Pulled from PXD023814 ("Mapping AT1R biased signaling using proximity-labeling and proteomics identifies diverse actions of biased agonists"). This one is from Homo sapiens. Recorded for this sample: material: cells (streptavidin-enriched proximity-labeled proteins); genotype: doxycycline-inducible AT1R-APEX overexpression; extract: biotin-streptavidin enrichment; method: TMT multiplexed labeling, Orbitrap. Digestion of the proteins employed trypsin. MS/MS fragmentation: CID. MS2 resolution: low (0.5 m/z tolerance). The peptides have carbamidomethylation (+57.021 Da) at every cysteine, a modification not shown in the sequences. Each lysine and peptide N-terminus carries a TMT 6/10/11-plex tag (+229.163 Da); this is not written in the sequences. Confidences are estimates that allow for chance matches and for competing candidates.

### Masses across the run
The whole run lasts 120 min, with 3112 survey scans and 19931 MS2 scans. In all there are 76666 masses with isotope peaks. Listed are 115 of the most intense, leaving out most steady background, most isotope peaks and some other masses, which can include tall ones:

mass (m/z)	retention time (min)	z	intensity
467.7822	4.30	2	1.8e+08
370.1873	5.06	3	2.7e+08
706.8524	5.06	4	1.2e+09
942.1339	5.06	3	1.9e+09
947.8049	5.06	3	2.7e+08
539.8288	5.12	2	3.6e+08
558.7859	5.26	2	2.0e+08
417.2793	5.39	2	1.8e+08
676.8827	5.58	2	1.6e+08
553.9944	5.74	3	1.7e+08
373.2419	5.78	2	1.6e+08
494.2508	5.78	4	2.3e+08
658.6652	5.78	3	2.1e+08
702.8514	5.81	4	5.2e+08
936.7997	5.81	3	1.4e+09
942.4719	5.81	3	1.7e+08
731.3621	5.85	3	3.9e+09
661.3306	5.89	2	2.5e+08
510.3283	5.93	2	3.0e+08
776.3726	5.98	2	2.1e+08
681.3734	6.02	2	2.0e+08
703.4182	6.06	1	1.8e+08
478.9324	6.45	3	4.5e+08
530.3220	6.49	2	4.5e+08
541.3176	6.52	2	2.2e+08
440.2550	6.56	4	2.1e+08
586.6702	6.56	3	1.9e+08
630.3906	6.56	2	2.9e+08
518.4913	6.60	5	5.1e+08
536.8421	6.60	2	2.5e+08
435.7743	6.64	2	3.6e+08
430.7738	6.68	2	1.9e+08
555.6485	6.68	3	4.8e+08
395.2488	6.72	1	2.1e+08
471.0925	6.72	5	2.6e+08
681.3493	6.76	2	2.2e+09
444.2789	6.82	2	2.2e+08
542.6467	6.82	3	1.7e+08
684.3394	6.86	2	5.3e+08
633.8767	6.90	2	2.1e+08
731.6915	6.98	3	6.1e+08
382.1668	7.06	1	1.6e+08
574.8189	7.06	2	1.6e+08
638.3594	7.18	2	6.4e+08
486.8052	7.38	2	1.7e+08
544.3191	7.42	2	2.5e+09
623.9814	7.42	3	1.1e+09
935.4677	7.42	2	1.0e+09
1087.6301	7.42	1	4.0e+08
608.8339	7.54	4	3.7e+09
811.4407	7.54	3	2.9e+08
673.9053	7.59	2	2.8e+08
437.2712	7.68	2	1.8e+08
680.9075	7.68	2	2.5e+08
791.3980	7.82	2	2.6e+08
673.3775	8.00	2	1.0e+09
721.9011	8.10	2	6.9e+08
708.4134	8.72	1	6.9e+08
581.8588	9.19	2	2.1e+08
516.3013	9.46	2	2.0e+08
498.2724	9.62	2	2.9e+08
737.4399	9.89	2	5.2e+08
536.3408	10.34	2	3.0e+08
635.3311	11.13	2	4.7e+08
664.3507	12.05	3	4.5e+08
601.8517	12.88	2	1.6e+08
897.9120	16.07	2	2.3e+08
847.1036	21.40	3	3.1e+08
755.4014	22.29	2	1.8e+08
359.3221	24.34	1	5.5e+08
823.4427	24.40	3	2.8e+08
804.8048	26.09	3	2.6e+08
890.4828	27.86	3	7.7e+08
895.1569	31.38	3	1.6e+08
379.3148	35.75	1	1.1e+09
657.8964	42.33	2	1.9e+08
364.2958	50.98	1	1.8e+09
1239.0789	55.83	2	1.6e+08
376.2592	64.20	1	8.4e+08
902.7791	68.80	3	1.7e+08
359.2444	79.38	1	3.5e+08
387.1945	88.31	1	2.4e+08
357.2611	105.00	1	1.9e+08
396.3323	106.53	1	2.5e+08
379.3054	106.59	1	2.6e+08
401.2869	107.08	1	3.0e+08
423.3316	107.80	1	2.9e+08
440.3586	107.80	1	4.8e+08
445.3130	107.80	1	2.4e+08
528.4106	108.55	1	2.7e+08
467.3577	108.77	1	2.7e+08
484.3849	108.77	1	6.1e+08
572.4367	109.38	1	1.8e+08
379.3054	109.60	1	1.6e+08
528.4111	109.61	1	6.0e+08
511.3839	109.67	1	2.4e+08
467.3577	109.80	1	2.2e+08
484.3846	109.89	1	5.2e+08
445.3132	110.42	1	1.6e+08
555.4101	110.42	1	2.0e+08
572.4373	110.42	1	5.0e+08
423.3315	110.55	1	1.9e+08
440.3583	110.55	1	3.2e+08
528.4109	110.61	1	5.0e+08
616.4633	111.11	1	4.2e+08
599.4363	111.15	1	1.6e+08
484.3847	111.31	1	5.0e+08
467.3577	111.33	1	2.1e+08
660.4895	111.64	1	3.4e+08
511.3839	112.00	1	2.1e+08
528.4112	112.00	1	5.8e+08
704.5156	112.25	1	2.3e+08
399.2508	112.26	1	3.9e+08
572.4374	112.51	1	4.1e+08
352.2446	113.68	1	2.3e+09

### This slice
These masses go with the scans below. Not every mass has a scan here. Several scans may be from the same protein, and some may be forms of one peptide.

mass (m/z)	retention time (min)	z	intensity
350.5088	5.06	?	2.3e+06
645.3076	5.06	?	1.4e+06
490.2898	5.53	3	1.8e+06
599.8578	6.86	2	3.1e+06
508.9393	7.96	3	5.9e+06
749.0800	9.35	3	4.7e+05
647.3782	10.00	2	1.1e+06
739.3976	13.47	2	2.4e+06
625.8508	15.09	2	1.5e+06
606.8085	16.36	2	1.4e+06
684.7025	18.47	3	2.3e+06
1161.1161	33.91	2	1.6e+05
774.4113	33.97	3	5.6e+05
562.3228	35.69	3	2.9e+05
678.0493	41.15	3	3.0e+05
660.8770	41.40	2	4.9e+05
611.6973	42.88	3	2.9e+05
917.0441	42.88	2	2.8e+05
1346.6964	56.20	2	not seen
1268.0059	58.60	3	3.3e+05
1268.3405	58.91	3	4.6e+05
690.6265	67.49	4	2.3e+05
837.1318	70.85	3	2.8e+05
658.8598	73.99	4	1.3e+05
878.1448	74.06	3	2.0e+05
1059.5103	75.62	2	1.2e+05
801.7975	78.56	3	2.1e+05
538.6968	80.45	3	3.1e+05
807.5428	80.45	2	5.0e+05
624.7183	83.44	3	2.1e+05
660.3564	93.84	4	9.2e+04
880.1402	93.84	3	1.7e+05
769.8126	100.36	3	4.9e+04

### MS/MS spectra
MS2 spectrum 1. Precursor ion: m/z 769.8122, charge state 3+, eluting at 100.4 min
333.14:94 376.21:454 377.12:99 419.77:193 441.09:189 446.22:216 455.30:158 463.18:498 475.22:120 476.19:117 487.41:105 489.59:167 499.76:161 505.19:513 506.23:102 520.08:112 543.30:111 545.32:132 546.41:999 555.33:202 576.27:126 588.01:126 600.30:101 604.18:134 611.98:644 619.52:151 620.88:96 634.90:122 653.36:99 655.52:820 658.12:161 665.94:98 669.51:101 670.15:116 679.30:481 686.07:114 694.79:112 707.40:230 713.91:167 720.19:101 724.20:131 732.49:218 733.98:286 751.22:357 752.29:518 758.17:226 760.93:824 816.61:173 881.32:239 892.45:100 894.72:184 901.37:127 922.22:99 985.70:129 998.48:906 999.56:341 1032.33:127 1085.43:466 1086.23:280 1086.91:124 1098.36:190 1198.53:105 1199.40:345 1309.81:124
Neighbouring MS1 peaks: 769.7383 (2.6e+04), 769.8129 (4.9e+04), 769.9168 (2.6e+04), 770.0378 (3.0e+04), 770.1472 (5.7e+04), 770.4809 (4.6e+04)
Matched peaks: 333.14 is y3 | 446.22 is y4 | 499.76 is y10^2+ | 543.30 is y11^2+ | 545.32 is y5 | 611.98 is b10^2+ | 655.52 is b11^2+ | 658.12 is y6 | 707.40 is b5-H2O | 732.49 is b13^2+ | 816.61 is b15-H2O^2+ | 901.37 is y9 | 998.48 is y10 | 999.56 is y10 13C | 1085.43 is y11 | 1086.23 is y11 13C | 1198.53 is y12 | 1309.81 is b11
Peptide matches: {"TLAPLLASLLSPGSVLVLSAR": "high, 90%"}
Source protein: Sepiapterin reductase (SPR, P35270)

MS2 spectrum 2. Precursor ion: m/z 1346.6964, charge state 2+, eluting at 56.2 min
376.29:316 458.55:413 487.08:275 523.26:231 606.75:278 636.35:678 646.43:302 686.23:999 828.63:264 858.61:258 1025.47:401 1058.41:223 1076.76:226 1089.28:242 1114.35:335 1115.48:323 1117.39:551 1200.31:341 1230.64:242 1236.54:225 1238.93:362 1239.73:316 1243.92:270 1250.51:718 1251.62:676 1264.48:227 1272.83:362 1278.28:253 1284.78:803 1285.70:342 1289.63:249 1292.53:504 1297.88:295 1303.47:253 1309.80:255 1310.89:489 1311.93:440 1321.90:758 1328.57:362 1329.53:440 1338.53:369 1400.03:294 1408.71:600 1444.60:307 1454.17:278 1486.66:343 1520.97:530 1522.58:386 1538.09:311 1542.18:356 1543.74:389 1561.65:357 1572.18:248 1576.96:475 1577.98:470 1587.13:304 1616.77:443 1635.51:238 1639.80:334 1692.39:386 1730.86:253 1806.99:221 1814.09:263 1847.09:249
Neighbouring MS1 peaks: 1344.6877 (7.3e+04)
Matched peaks: 376.29 is y1 | 458.55 is b2 | 523.26 is y2 | 636.35 is y3 | 686.23 is b4 | 1284.78 is y8 | 1285.70 is y8 13C | 1338.53 is p-NH3^2+ | 1400.03 is y9 | 1408.71 is b11 | 1486.66 is y10 | 1730.86 is y12-H2O | 1814.09 is b14
Peptide matches: {"IDIDNSGYVSDYELQDLFK": "very high, 99%"}
Source protein: Plastin-1 (PLS1, Q14651)

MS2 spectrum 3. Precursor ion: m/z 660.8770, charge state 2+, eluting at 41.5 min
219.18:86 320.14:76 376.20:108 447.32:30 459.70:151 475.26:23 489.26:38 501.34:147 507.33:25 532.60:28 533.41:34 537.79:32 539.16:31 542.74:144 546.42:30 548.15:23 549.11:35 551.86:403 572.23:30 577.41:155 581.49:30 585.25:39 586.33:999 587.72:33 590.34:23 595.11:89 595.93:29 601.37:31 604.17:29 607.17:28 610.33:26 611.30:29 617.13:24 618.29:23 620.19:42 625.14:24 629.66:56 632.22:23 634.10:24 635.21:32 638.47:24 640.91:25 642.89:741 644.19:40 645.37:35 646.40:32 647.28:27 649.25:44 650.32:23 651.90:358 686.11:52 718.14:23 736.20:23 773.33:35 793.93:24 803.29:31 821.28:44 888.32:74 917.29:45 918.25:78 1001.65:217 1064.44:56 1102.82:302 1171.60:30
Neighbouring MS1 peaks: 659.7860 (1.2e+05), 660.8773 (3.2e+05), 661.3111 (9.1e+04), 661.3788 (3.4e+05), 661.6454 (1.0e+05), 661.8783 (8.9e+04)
Matched peaks: 219.18 is y2 | 320.14 is y3 | 548.15 is y5 | 585.25 is b3 | 635.21 is y6 | 651.90 is p-H2O^2+ | 736.20 is y7 | 773.33 is b5 | 888.32 is b6 | 1001.65 is b7 | 1102.82 is b8 | 1171.60 is b9-H2O
Peptide matches: {"IELTSDLTSL": "very high, 99%"}
Source protein: Isoform 3 of Matrix-remodeling-associated protein 7 (MXRA7, P84157-3)

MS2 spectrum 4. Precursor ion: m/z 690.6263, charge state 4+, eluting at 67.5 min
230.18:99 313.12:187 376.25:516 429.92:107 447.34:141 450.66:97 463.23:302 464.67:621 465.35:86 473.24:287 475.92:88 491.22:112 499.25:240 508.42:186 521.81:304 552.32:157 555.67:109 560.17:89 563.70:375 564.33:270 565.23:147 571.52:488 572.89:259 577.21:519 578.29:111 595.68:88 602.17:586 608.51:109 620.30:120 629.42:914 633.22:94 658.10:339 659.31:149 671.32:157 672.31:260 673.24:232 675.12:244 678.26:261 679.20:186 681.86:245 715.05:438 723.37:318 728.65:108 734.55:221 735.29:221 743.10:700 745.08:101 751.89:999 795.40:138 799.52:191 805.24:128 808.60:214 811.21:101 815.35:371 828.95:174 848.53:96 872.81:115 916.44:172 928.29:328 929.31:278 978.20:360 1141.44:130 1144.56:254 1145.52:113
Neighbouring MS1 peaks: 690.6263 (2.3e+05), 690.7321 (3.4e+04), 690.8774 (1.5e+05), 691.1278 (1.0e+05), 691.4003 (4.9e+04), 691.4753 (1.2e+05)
Matched peaks: 376.25 is y1 | 463.23 is y2 | 552.32 is y8^2+ | 577.21 is y3 | 578.29 is y3 13C | 629.42 is b9^2+ | 658.10 is b10^2+ | 723.37 is y11^2+ | 751.89 is y12^2+ | 808.60 is y13^2+ | 815.35 is b5 | 828.95 is b13^2+ | 848.53 is b14-H2O^2+ | 872.81 is y14^2+ | 916.44 is y15^2+ | 978.20 is b16^2+ | 1144.56 is b8 | 1145.52 is b8 13C
Peptide matches: {"QTLDQLSEIGQDVGQLLDNSK": "very high, 99%"}
Source protein: Utrophin (UTRN, P46939)

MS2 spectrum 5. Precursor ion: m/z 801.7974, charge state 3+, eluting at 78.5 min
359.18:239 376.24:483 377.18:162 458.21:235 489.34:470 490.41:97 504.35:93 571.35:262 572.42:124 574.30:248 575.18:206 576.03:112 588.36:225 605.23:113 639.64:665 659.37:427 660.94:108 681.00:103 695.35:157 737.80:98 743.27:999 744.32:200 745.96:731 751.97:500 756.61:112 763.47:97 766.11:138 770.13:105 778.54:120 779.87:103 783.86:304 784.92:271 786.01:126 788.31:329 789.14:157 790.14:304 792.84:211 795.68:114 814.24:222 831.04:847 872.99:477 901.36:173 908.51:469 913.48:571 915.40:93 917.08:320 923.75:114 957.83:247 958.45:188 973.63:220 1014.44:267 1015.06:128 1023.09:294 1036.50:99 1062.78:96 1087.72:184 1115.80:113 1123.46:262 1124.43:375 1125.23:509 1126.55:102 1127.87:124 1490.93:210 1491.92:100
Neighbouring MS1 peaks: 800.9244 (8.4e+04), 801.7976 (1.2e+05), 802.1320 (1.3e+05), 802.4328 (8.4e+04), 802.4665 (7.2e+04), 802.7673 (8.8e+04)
Matched peaks: 359.18 is b1 | 376.24 is y1 | 377.18 is y1 13C | 458.21 is b2 | 489.34 is y2 | 490.41 is y2 13C | 571.35 is b3 | 572.42 is b3 13C | 588.36 is y3 | 639.64 is y9^2+ | 659.37 is y4 | 695.35 is b11^2+ | 743.27 is b5 | 744.32 is b5 13C | 745.96 is y11^2+ | 751.97 is b12^2+ | 788.31 is y5 | 789.14 is y5 13C | 814.24 is b6 | 831.04 is y13^2+ | 872.99 is b14^2+ | 908.51 is b15^2+ | 913.48 is b7 | 917.08 is y15^2+ | 957.83 is b16^2+ | 973.63 is y16^2+ | 1023.09 is y17^2+ | 1490.93 is y11 | 1491.92 is y11 13C
Peptide matches: {"EVLGDAVPDEILIEAVLK, carrying a sodium ion in place of a proton (+21.982 Da) at an undetermined site": "high, 90%"}
Source protein: HBS1-like protein (HBS1L, Q9Y450)

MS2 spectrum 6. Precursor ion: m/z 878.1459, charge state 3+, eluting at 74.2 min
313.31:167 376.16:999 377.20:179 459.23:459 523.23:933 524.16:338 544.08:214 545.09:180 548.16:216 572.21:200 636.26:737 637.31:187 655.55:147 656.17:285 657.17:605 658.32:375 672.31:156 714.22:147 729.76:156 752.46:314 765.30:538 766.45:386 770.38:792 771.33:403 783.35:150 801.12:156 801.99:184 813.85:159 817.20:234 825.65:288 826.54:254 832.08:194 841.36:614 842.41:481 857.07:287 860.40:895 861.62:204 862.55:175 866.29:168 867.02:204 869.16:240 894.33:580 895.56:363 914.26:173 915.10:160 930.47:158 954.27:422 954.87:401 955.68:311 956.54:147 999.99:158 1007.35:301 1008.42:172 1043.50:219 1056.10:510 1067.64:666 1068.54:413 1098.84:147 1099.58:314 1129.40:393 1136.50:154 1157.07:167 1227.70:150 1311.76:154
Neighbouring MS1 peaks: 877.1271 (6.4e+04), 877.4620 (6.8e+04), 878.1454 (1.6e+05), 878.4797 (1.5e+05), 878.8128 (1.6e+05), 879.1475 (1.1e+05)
Matched peaks: 376.16 is y1 | 377.20 is y1 13C | 523.23 is y2 | 524.16 is y2 13C | 544.08 is b3 | 636.26 is y3 | 637.31 is y3 13C | 657.17 is b4 | 765.30 is y4 | 770.38 is b5 | 771.33 is b5 13C | 783.35 is y11^2+ | 813.85 is b13^2+ | 841.36 is b6 | 894.33 is y5 | 1007.35 is y6 | 1008.42 is y6 13C | 1067.64 is b8 | 1068.54 is b8 13C | 1129.40 is b18^2+ | 1136.50 is y7
Peptide matches: {"NEALIALLNEGEELEELM[Oxidation]K": "very high, 99%"}
Source protein: Plastin-1 (PLS1, Q14651)

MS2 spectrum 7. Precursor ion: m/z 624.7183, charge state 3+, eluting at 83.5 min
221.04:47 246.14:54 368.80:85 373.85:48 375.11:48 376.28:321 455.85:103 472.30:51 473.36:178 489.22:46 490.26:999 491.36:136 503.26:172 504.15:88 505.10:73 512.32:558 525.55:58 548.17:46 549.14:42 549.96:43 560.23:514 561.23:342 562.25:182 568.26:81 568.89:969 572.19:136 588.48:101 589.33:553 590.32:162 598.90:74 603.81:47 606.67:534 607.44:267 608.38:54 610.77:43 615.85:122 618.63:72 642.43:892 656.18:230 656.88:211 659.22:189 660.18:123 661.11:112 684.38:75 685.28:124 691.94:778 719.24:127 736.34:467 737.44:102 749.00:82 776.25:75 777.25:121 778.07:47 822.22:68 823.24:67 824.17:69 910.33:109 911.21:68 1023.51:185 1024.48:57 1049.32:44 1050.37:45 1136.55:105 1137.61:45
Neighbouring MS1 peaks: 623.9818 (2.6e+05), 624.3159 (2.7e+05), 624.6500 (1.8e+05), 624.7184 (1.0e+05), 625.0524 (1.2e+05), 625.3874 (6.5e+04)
Matched peaks: 368.80 is y4^2+ | 376.28 is y1 | 455.85 is b6^2+ | 472.30 is y2-H2O | 490.26 is y2 | 491.36 is y2 13C | 503.26 is b7-H2O^2+ | 512.32 is b7^2+ | 568.89 is b8^2+ | 589.33 is y3 | 590.32 is y3 13C | 598.90 is y8^2+ | 642.43 is b9^2+ | 691.94 is b10^2+ | 736.34 is y4 | 737.44 is y4 13C | 749.00 is b11^2+ | 910.33 is b6 | 911.21 is b6 13C | 1023.51 is b7 | 1024.48 is b7 13C | 1136.55 is b8 | 1137.61 is b8 13C
Peptide matches: {"IGYIYALLFVNK": "very high, 99%"}
Source protein: Glutathione S-transferase LANCL1 (LANCL1, O43813)

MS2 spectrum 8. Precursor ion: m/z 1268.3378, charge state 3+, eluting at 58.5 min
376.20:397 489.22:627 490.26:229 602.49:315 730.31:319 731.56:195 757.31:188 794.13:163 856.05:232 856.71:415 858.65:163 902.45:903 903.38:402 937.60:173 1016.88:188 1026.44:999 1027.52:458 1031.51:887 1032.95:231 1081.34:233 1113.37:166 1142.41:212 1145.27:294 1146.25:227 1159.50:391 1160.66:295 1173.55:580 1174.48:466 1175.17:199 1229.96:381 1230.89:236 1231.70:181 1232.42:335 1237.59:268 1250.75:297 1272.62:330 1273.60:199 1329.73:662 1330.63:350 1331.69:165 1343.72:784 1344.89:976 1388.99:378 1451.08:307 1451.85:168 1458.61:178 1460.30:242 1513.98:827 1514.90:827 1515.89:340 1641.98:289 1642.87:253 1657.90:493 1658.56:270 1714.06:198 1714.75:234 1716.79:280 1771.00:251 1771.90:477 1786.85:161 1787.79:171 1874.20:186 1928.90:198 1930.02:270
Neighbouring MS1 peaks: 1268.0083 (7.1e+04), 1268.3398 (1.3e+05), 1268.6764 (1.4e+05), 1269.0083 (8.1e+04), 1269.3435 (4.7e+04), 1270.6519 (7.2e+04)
Matched peaks: 376.20 is y1 | 489.22 is y2 | 490.26 is y2 13C | 602.49 is y3 | 730.31 is y4 | 757.31 is b6 | 794.13 is y12^2+ | 858.65 is y13^2+ | 902.45 is y6 | 903.38 is y6 13C | 937.60 is y15^2+ | 1016.88 is y17^2+ | 1026.44 is b9 | 1027.52 is b9 13C | 1031.51 is y7 | 1081.34 is y18^2+ | 1145.27 is y19^2+ | 1159.50 is y8 | 1160.66 is y8 13C | 1173.55 is b10 | 1174.48 is b10 13C | 1229.96 is y21^2+ | 1237.59 is b23^2+ | 1272.62 is y9 or b11 | 1329.73 is y10 | 1330.63 is y10 13C | 1343.72 is b12 | 1388.99 is y24^2+ | 1451.08 is b27^2+ | 1458.61 is y11 | 1714.06 is b32^2+ | 1771.00 is b16 | 1786.85 is y14 | 1787.79 is y14 13C | 1928.90 is b18 | 1930.02 is b18 13C
Peptide matches: {"LAGGNDVGIFVAGIQEGTSAEQEGLQEGDQILK at M+1": "low, 60%", "LAGGN[Deamidated]DVGIFVAGIQEGTSAEQEGLQEGDQILK": "very low, 10%", "LAGGNDVGIFVAGIQ[Deamidated]EGTSAEQEGLQEGDQILK": "very low, 10%", "LAGGNDVGIFVAGIQEGTSAEQ[Deamidated]EGLQEGDQILK": "very low, 5%", "another sequence or form": "very low, 15%"}
Source protein: Tight junction protein 2 (TJP2, Q9UDY2)

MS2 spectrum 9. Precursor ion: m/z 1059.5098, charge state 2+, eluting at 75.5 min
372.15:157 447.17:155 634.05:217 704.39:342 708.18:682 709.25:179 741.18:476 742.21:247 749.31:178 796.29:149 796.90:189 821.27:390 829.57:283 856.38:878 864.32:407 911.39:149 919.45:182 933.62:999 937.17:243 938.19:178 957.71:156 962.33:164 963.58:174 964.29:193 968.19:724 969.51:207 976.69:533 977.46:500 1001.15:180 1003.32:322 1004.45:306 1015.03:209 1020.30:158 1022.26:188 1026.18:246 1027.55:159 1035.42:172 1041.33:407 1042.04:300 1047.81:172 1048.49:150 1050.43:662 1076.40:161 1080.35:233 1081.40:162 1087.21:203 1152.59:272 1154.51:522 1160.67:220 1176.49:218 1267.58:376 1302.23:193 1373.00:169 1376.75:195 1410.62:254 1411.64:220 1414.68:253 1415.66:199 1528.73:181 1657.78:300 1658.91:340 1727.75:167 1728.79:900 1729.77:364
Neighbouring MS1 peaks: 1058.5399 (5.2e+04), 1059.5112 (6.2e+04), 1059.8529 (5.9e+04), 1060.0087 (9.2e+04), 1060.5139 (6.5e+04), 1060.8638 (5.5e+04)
Matched peaks: 372.15 is y3-H2O | 447.17 is b2-NH3 | 704.39 is y6 | 708.18 is b4 | 709.25 is b4 13C | 821.27 is b5 | 933.62 is b14^2+ | 964.29 is y8 | 1050.43 is p-H2O^2+ | 1076.40 is y9-NH3 | 1154.51 is b8 | 1267.58 is b9 | 1410.62 is y12 | 1411.64 is y12 13C | 1414.68 is b10 | 1415.66 is b10 13C | 1528.73 is b11 | 1657.78 is b12 | 1658.91 is b12 13C | 1728.79 is b13 | 1729.77 is b13 13C
Peptide matches: {"YAEDIFGELFNEAHSF": "very high, 99%"}
Source protein: Actin-binding protein WASF1 (WASF1, Q92558)

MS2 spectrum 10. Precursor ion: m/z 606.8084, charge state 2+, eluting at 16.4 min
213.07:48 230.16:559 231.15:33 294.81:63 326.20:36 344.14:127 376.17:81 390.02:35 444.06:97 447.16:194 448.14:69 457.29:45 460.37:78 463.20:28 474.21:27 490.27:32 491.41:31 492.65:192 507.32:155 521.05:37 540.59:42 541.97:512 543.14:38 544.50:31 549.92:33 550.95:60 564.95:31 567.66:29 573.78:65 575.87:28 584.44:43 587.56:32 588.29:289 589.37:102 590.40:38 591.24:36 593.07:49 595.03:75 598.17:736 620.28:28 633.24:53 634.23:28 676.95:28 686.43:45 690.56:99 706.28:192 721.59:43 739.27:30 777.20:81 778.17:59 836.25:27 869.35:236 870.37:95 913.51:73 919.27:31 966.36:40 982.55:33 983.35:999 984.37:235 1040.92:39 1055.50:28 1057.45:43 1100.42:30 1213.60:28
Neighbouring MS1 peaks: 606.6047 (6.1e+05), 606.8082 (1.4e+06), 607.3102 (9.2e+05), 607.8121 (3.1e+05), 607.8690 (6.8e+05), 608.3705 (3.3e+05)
Matched peaks: 213.07 is y2-NH3 | 230.16 is y2 | 326.20 is y3-H2O | 344.14 is y3 | 474.21 is b2-H2O | 490.27 is y4-NH3 | 507.32 is y4 | 598.17 is p-H2O^2+ | 620.28 is y5 | 706.28 is b4 | 869.35 is b5 | 870.37 is b5 13C | 966.36 is b6-NH3 | 983.35 is b6 | 984.37 is b6 13C
Peptide matches: {"DFTIYNPN": "very high, 99%"}
Source protein: Vang-like protein 1 (VANGL1, Q8TAA9)

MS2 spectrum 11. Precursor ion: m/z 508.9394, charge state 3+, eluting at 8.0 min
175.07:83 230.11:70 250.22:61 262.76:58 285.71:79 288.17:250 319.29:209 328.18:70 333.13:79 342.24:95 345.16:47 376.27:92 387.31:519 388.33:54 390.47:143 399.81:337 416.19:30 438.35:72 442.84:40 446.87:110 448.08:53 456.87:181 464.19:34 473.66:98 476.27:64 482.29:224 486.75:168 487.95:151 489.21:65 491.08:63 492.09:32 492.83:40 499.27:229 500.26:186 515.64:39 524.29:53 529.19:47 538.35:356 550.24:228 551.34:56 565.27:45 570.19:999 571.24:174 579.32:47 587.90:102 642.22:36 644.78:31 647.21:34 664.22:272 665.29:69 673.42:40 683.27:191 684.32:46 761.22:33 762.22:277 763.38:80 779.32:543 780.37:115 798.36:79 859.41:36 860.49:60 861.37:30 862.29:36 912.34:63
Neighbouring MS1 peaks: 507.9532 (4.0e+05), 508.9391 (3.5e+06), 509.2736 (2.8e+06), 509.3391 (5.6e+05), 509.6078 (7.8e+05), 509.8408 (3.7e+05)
Matched peaks: 376.27 is y1 | 482.29 is b7^2+ | 538.35 is y8^2+ | 762.22 is b5 | 860.49 is y6 | 861.37 is y6 13C
Peptide matches: {"YGTNPSNGEK": "high, 90%"}
Source protein: RING-type E3 ubiquitin-protein ligase PPIL2 (PPIL2, Q13356)

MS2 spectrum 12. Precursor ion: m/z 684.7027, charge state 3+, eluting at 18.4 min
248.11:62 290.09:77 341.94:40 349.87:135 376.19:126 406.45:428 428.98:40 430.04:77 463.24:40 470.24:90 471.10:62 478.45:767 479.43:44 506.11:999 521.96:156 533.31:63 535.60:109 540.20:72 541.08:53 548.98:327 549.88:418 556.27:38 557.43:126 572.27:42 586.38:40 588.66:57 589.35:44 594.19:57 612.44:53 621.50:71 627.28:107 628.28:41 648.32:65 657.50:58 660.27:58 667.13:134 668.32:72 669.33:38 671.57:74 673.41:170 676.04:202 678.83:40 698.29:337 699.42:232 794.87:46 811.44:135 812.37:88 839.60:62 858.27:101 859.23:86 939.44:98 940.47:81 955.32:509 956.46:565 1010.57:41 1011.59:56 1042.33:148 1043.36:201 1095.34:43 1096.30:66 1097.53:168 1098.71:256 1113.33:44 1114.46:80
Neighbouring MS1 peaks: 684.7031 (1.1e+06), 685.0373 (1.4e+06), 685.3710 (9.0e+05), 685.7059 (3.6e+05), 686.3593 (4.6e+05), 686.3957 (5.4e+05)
Matched peaks: 290.09 is y2 | 406.45 is b6^2+ | 478.45 is y8^2+ | 506.11 is b8^2+ | 521.96 is y9^2+ | 540.20 is b9-H2O^2+ | 548.98 is b9^2+ | 556.27 is b3 | 557.43 is y10^2+ | 627.28 is b4 | 628.28 is b4 13C | 698.29 is b5 | 811.44 is b6 | 812.37 is b6 13C | 858.27 is y7 | 939.44 is b7 | 955.32 is y8 | 1010.57 is b8 | 1042.33 is y9 | 1097.53 is b9 | 1113.33 is y10
Peptide matches: {"VQVAALQASPPLDQDDR": "very high, 99%"}
Source protein: Tight junction protein 2 (TJP2, Q9UDY2)

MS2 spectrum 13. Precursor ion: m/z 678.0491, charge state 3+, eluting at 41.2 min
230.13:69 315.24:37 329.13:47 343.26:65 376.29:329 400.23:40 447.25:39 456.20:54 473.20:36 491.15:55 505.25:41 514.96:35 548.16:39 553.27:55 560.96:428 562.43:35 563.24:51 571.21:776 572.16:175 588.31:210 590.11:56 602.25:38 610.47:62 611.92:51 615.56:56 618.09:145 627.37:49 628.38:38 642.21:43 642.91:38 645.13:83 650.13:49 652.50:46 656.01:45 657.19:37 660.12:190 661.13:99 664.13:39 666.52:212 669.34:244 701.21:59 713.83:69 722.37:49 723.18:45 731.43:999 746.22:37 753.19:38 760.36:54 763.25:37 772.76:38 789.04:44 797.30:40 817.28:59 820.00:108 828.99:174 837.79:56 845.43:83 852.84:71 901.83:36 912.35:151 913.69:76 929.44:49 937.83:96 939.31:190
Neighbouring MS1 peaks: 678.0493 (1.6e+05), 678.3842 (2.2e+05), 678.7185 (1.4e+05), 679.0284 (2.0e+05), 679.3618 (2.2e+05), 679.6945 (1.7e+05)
Matched peaks: -
Peptide matches: not identified

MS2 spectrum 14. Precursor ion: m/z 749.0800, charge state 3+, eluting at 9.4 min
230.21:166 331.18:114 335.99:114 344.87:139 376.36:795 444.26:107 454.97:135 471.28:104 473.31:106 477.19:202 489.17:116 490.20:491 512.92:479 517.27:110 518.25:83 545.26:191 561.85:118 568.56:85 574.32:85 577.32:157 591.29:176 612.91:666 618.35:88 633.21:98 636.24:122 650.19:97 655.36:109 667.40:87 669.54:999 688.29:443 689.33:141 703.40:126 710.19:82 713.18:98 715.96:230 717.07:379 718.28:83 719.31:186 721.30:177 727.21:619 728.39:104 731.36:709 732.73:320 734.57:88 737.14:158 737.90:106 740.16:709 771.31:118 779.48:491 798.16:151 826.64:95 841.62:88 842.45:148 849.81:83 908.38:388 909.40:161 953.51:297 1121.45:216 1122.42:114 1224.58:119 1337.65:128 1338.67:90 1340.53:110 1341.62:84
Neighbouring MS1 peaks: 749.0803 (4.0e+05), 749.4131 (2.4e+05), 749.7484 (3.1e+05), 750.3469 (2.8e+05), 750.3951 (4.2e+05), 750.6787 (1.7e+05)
Matched peaks: 376.36 is y1 | 471.28 is a2 | 477.19 is y2 | 512.92 is b7^2+ | 577.32 is b8^2+ | 591.29 is y3 | 612.91 is b9^2+ | 655.36 is a4 | 669.54 is b10^2+ | 688.29 is y4 | 689.33 is y4 13C | 779.48 is b12^2+ | 908.38 is y6 | 1224.58 is b9 | 1337.65 is b10 | 1338.67 is b10 13C
Peptide matches: {"LRPSPEDEAIYGPNTK": "very high, 99%"}
Source protein: Tight junction protein 2 (TJP2, Q9UDY2)

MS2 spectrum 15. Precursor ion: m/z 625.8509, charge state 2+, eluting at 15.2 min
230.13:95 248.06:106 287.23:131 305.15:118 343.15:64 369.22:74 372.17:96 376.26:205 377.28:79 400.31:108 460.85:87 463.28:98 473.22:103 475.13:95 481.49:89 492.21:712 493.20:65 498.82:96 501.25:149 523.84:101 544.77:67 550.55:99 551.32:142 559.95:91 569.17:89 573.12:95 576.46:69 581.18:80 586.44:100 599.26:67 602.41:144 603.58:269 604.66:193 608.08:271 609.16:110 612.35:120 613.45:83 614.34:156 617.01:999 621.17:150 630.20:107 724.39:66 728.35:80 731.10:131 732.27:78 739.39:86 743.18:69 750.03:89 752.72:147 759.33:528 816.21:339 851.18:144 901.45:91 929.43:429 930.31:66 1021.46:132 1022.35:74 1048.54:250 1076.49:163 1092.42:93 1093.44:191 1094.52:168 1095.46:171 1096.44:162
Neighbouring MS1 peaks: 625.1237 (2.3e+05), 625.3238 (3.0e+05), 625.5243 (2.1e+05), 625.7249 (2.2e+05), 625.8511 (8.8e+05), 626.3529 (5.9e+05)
Matched peaks: 287.23 is b1 | 372.17 is a2 | 400.31 is b2 | 473.22 is a3 | 492.21 is y4 | 493.20 is y4 13C | 501.25 is b3 | 612.35 is b4-H2O | 617.01 is p-H2O^2+ | 621.17 is y5 | 630.20 is b4 | 759.33 is b5 | 816.21 is b6 | 901.45 is a7 | 929.43 is b7 | 930.31 is b7 13C | 1048.54 is a8 | 1076.49 is b8
Peptide matches: {"GLTEEGLFR": "very high, 99%"}
Source protein: Rho GTPase-activating protein 22 (ARHGAP22, Q7Z5H3)

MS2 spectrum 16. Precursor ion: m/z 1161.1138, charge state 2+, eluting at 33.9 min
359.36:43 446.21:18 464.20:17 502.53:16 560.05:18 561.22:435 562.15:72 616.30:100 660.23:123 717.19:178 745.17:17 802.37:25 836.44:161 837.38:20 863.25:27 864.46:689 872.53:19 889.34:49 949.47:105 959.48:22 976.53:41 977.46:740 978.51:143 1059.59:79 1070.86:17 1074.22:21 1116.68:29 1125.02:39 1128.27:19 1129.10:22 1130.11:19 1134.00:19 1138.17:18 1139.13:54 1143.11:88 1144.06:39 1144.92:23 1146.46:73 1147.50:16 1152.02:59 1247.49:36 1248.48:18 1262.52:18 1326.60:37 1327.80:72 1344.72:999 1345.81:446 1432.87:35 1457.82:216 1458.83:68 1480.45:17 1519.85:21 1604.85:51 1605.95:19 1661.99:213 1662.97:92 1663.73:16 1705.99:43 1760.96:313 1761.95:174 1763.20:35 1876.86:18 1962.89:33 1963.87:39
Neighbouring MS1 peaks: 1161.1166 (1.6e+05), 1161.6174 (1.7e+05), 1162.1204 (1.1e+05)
Matched peaks: 359.36 is b1 | 446.21 is b2 | 561.22 is b3 | 562.15 is b3 13C | 616.30 is y5 | 660.23 is b4 | 717.19 is b5 | 802.37 is y7 | 836.44 is a6 | 864.46 is b6 | 889.34 is y8 | 949.47 is a7 | 959.48 is b7-H2O | 977.46 is b7 | 978.51 is b7 13C | 1059.59 is y10 | 1146.46 is y11 | 1147.50 is y11 13C | 1152.02 is p-H2O^2+ | 1326.60 is y13-H2O | 1327.80 is y13-NH3 | 1344.72 is y13 | 1345.81 is y13 13C | 1432.87 is b12 | 1457.82 is y14 | 1458.83 is y14 13C | 1519.85 is b13 | 1604.85 is y15 | 1605.95 is y15 13C | 1661.99 is y16 | 1662.97 is y16 13C | 1705.99 is b15 | 1760.96 is y17 | 1761.95 is y17 13C | 1962.89 is y19 | 1963.87 is y19 13C
Peptide matches: {"ESDVGFIPTSGLSGENLITR": "very high, 99%"}
Source protein: HBS1-like protein (HBS1L, Q9Y450)

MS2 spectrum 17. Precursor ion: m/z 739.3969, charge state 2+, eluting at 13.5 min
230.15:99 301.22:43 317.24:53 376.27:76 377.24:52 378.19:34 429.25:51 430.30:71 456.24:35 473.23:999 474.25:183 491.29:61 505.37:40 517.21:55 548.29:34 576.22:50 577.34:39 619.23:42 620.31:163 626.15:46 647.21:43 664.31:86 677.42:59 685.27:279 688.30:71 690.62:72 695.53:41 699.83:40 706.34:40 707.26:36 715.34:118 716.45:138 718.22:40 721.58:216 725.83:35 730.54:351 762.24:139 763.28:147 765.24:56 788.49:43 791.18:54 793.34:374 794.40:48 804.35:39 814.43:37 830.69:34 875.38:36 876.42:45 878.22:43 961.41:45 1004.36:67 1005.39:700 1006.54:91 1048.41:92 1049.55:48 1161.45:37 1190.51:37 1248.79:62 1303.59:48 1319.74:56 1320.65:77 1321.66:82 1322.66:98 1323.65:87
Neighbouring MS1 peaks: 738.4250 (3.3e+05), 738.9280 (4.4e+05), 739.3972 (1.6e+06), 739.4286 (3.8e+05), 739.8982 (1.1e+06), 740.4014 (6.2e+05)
Matched peaks: 317.24 is b1 | 430.30 is b2 | 456.24 is y4-NH3 | 473.23 is y4 | 474.25 is y4 13C | 517.21 is b3 | 664.31 is b4 | 685.27 is y6 | 730.54 is p-H2O^2+ | 793.34 is b5 | 794.40 is b5 13C | 814.43 is y7 | 961.41 is y8 | 1005.39 is b7 | 1006.54 is b7 13C | 1048.41 is y9 | 1049.55 is y9 13C | 1161.45 is y10 | 1190.51 is b9 | 1303.59 is b10
Peptide matches: {"SLSFEPDGQIR": "very high, 99%"}
Source protein: Discoidin, CUB and LCCL domain-containing protein 1 (DCBLD1, Q8N8Z6)

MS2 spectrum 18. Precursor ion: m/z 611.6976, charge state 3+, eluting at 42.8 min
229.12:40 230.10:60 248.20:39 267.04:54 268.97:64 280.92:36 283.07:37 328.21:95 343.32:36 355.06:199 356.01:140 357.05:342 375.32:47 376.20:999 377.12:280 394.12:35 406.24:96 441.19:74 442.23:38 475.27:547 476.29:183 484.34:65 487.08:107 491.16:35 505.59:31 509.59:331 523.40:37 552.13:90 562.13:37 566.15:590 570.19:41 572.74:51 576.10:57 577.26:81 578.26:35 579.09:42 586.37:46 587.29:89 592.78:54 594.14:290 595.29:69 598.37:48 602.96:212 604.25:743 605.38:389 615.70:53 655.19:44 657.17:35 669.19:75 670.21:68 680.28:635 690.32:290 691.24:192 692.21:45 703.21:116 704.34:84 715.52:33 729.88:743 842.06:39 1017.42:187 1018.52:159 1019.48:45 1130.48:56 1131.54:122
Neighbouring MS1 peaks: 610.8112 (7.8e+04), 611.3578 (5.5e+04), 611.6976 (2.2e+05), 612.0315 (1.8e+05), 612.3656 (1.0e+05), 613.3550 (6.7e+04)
Matched peaks: 376.20 is y1 | 377.12 is y1 13C | 475.27 is y2 | 476.29 is y2 13C | 509.59 is b7^2+ | 566.15 is b8^2+ | 577.26 is b3 | 578.26 is b3 13C | 586.37 is y3-H2O | 587.29 is y3-NH3 | 604.25 is y3 | 605.38 is y3 13C | 680.28 is b10^2+ | 690.32 is b4 | 703.21 is y4 | 729.88 is b11^2+ | 1017.42 is b7 | 1130.48 is b8
Peptide matches: {"IYALPDDLVEVK": "very high, 98%"}
Source protein: Plastin-1 (PLS1, Q14651)

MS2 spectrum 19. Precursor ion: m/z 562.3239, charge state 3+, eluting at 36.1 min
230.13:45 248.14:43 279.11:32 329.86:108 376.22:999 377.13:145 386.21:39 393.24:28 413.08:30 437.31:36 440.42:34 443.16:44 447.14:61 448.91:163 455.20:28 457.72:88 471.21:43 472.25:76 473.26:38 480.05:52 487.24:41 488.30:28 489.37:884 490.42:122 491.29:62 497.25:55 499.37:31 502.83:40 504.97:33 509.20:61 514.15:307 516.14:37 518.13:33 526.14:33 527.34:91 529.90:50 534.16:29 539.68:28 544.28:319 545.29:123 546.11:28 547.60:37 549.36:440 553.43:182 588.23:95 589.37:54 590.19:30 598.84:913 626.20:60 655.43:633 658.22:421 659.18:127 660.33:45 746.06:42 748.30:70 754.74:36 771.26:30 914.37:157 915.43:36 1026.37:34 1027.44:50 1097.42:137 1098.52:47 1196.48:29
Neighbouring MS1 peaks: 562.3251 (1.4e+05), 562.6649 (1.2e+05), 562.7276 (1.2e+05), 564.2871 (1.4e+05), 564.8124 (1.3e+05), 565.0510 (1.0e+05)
Matched peaks: 376.22 is y1 | 471.21 is y2-H2O | 489.37 is y2 | 490.42 is y2 13C | 514.15 is b6^2+ | 549.36 is b7^2+ | 588.23 is y3 | 655.43 is b9^2+ | 748.30 is b4 | 1026.37 is b6 | 1097.42 is b7 | 1098.52 is b7 13C | 1196.48 is b8
Peptide matches: {"FLEEYDAVLK": "very high, 99%"}
Source protein: Zinc transporter ZIP10 (SLC39A10, Q9ULF5)

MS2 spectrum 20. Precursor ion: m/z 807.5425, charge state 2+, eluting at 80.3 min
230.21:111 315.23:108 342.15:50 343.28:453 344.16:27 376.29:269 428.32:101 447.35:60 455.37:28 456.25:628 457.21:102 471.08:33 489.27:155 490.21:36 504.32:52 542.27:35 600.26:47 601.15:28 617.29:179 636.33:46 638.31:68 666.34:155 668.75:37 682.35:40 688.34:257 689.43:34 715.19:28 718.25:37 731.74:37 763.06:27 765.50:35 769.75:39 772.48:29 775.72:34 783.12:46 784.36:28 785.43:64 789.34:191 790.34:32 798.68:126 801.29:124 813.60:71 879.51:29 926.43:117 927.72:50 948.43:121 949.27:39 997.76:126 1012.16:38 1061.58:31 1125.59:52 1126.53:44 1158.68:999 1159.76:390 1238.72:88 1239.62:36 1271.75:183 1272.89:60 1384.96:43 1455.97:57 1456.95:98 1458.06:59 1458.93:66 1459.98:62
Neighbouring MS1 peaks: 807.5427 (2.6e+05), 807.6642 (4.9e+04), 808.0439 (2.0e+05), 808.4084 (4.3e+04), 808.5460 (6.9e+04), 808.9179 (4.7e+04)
Matched peaks: 315.23 is a1 | 343.28 is b1 | 376.29 is y1 | 428.32 is a2 | 456.25 is b2 | 457.21 is b2 13C | 489.27 is y2 | 490.21 is y2 13C | 600.26 is y3-NH3 | 617.29 is y3 | 636.33 is y9^2+ | 638.31 is a4 | 666.34 is b4 | 688.34 is y4 | 689.43 is y4 13C | 785.43 is a5 | 798.68 is p-H2O^2+ | 801.29 is y5 | 813.60 is b5 | 926.43 is b6 | 948.43 is y6 | 949.27 is y6 13C | 997.76 is b7 | 1061.58 is y7 | 1125.59 is b8 | 1126.53 is b8 13C | 1158.68 is y8 | 1159.76 is y8 13C | 1238.72 is b9 | 1239.62 is b9 13C | 1271.75 is y9 | 1272.89 is y9 13C
Peptide matches: {"LLPLFLAQLK": "very high, 99%"}
Source protein: Serine/threonine-protein phosphatase 2A 65 kDa regulatory subunit A alpha isoform (PPP2R1A, P30153) (or a close relative)

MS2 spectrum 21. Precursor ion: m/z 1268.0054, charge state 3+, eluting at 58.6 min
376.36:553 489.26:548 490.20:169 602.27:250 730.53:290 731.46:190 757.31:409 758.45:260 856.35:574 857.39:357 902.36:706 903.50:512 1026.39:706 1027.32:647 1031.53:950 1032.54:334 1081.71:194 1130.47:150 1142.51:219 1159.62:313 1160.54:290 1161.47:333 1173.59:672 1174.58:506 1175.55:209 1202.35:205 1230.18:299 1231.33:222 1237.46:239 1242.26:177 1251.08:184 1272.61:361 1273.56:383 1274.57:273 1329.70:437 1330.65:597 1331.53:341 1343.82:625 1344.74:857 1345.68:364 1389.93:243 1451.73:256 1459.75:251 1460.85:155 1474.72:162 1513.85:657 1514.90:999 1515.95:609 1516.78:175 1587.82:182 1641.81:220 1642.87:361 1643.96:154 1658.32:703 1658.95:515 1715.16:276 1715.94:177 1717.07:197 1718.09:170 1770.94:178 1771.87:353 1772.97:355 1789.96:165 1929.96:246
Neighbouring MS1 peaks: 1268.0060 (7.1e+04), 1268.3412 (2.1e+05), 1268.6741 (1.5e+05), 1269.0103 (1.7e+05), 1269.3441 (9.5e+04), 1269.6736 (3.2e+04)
Matched peaks: 376.36 is y1 | 489.26 is y2 | 490.20 is y2 13C | 602.27 is y3 | 730.53 is y4 | 757.31 is b6 | 758.45 is b6 13C | 856.35 is b7 | 857.39 is b7 13C | 902.36 is y6 | 903.50 is y6 13C | 1026.39 is b9 | 1031.53 is y7 | 1032.54 is y7 13C | 1142.51 is y8-NH3 | 1159.62 is y8 | 1160.54 is y8 13C | 1173.59 is b10 | 1174.58 is b10 13C | 1230.18 is y21^2+ | 1237.46 is b23^2+ | 1272.61 is y9 or b11 | 1329.70 is y10 | 1513.85 is b14 | 1641.81 is b15 | 1770.94 is b16
Peptide matches: {"LAGGNDVGIFVAGIQEGTSAEQEGLQEGDQILK": "very high, 99%"}
Source protein: Tight junction protein 2 (TJP2, Q9UDY2)

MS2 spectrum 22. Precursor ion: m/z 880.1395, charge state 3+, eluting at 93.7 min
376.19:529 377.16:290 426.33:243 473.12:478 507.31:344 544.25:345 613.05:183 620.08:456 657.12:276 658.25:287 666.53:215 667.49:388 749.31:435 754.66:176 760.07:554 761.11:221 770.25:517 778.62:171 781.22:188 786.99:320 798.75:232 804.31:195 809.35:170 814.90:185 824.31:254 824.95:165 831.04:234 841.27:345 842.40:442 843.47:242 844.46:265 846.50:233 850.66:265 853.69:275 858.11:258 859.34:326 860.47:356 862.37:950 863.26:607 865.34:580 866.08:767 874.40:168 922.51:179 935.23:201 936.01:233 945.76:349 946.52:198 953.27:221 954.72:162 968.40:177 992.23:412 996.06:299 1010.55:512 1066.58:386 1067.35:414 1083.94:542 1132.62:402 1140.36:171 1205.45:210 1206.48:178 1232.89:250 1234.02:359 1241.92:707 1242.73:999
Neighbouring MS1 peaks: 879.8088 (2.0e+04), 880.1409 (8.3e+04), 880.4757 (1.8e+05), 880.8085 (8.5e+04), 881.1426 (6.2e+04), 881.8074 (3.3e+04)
Relative to scan 6, this peptide measures about 5.98 Da heavier. Recurring here: that scan's b3, b4, b5, b6, b8 and y1.
Matched peaks: 376.19 is y1 | 473.12 is b2 | 507.31 is y2 or y6^2+ | 544.25 is b3 | 620.08 is y3 | 657.12 is b4 | 749.31 is y4 | 770.25 is b5 | 804.31 is b13-H2O^2+ | 824.31 is b6-NH3 | 841.27 is b6 | 935.23 is y14^2+ | 945.76 is b15^2+ | 1066.58 is b17^2+ | 1067.35 is b8 | 1083.94 is y17^2+
Peptide matches: {"NEALIALLNEGEELEELMK and a sodium ion in place of a proton (+21.982 Da), position not fixed by the fragments": "high, 90%"}
Source protein: Plastin-1 (PLS1, Q14651)

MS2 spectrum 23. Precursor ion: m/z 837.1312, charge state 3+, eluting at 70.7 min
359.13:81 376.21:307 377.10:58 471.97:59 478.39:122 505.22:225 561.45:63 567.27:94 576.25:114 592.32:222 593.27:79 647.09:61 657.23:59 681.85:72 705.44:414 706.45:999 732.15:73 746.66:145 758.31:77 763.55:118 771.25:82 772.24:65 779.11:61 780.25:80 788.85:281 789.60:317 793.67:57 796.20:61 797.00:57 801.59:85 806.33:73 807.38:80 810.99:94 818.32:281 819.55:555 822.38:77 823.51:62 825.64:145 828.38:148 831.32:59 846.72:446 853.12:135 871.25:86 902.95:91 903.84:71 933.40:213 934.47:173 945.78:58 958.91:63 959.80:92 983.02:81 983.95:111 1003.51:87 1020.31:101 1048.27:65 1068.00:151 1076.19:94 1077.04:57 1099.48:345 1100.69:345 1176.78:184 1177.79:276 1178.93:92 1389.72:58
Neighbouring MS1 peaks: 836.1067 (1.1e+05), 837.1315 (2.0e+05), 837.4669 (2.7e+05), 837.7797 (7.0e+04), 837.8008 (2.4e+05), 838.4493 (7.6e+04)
Matched peaks: 359.13 is b1 | 376.21 is y1 | 377.10 is y1 13C | 505.22 is y2 | 592.32 is y3 | 593.27 is y3 13C | 657.23 is b4 | 705.44 is y4 | 758.31 is b5 | 763.55 is y12^2+ | 788.85 is b13^2+ | 810.99 is y13-H2O^2+ | 818.32 is y5 | 819.55 is y13^2+ | 831.32 is p-H2O^3+ | 846.72 is b14^2+ | 871.25 is b6 | 902.95 is b15^2+ | 933.40 is y6 | 959.80 is b16^2+ | 1003.51 is b17^2+ | 1076.19 is y18^2+
Peptide matches: {"ELGQTLIDGGILDDIISEK plus a sodium ion in place of a proton (+21.982 Da), site not determined": "high, 90%"}
Source protein: Utrophin (UTRN, P46939)

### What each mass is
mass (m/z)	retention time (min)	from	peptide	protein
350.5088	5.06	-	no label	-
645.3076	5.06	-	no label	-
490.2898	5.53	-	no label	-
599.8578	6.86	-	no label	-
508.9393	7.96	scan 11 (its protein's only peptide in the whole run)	YGTNPSNGEK	PPIL2 (rests on one peptide)
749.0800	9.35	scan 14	LRPSPEDEAIYGPNTK	TJP2
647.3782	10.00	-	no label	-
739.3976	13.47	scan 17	SLSFEPDGQIR	DCBLD1
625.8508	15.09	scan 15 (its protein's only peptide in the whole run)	GLTEEGLFR	ARHGAP22 (rests on one peptide)
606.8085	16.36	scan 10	DFTIYNPN	VANGL1
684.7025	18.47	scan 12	VQVAALQASPPLDQDDR	TJP2
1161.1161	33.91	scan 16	ESDVGFIPTSGLSGENLITR	HBS1L
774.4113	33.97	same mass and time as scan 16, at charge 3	ESDVGFIPTSGLSGENLITR	HBS1L
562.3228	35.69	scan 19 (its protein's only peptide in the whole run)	FLEEYDAVLK	SLC39A10 (rests on one peptide)
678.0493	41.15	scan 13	no label	-
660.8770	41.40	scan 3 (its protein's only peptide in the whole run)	IELTSDLTSL	MXRA7 (rests on one peptide)
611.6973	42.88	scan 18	IYALPDDLVEVK	PLS1
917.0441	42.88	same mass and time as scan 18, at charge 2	IYALPDDLVEVK	PLS1
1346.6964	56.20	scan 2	IDIDNSGYVSDYELQDLFK	PLS1
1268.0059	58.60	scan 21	LAGGNDVGIFVAGIQEGTSAEQEGLQEGDQILK	TJP2
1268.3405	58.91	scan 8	LAGGNDVGIFVAGIQEGTSAEQEGLQEGDQILK at M+1 (modification uncertain)	TJP2
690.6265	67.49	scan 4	QTLDQLSEIGQDVGQLLDNSK	UTRN
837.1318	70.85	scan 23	ELGQTLIDGGILDDIISEK + a sodium ion in place of a proton (+21.982 Da) (site open)	UTRN
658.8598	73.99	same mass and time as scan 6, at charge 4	NEALIALLNEGEELEELM[Oxidation]K	PLS1
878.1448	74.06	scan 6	NEALIALLNEGEELEELM[Oxidation]K	PLS1
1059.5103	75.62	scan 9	YAEDIFGELFNEAHSF	WASF1
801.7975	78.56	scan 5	EVLGDAVPDEILIEAVLK plus a sodium ion in place of a proton (+21.982 Da), site not determined	HBS1L
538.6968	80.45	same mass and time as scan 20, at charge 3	LLPLFLAQLK	PPP2R1A (or a close relative)
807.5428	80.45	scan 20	LLPLFLAQLK	PPP2R1A (or a close relative)
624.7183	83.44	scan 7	IGYIYALLFVNK	LANCL1
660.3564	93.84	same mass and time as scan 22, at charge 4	NEALIALLNEGEELEELMK, carrying a sodium ion in place of a proton (+21.982 Da) at an undetermined site	PLS1
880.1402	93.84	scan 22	NEALIALLNEGEELEELMK + a sodium ion in place of a proton (+21.982 Da) (site open)	PLS1
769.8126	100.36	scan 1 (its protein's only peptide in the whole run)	TLAPLLASLLSPGSVLVLSAR	SPR (rests on one peptide)

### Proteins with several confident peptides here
- Scans 2, 6, 18 and 22: 3 peptides of Plastin-1 (PLS1, Q14651). These scans cover residues 23-41, 247-265 and 598-609 of its 629 residues.
- Scans 4 and 23: 2 peptides of Utrophin (UTRN, P46939). These scans cover residues 585-605 and 1292-1310 of its 3433 residues.
- Scans 5 and 16: 2 peptides of HBS1-like protein (HBS1L, Q9Y450). These scans cover residues 90-107 and 436-455 of its 684 residues.
- Scans 8, 12, 14 and 21: 3 peptides of Tight junction protein 2 (TJP2, Q9UDY2). These scans cover residues 122-138, 496-511 and 525-557 of its 1190 residues.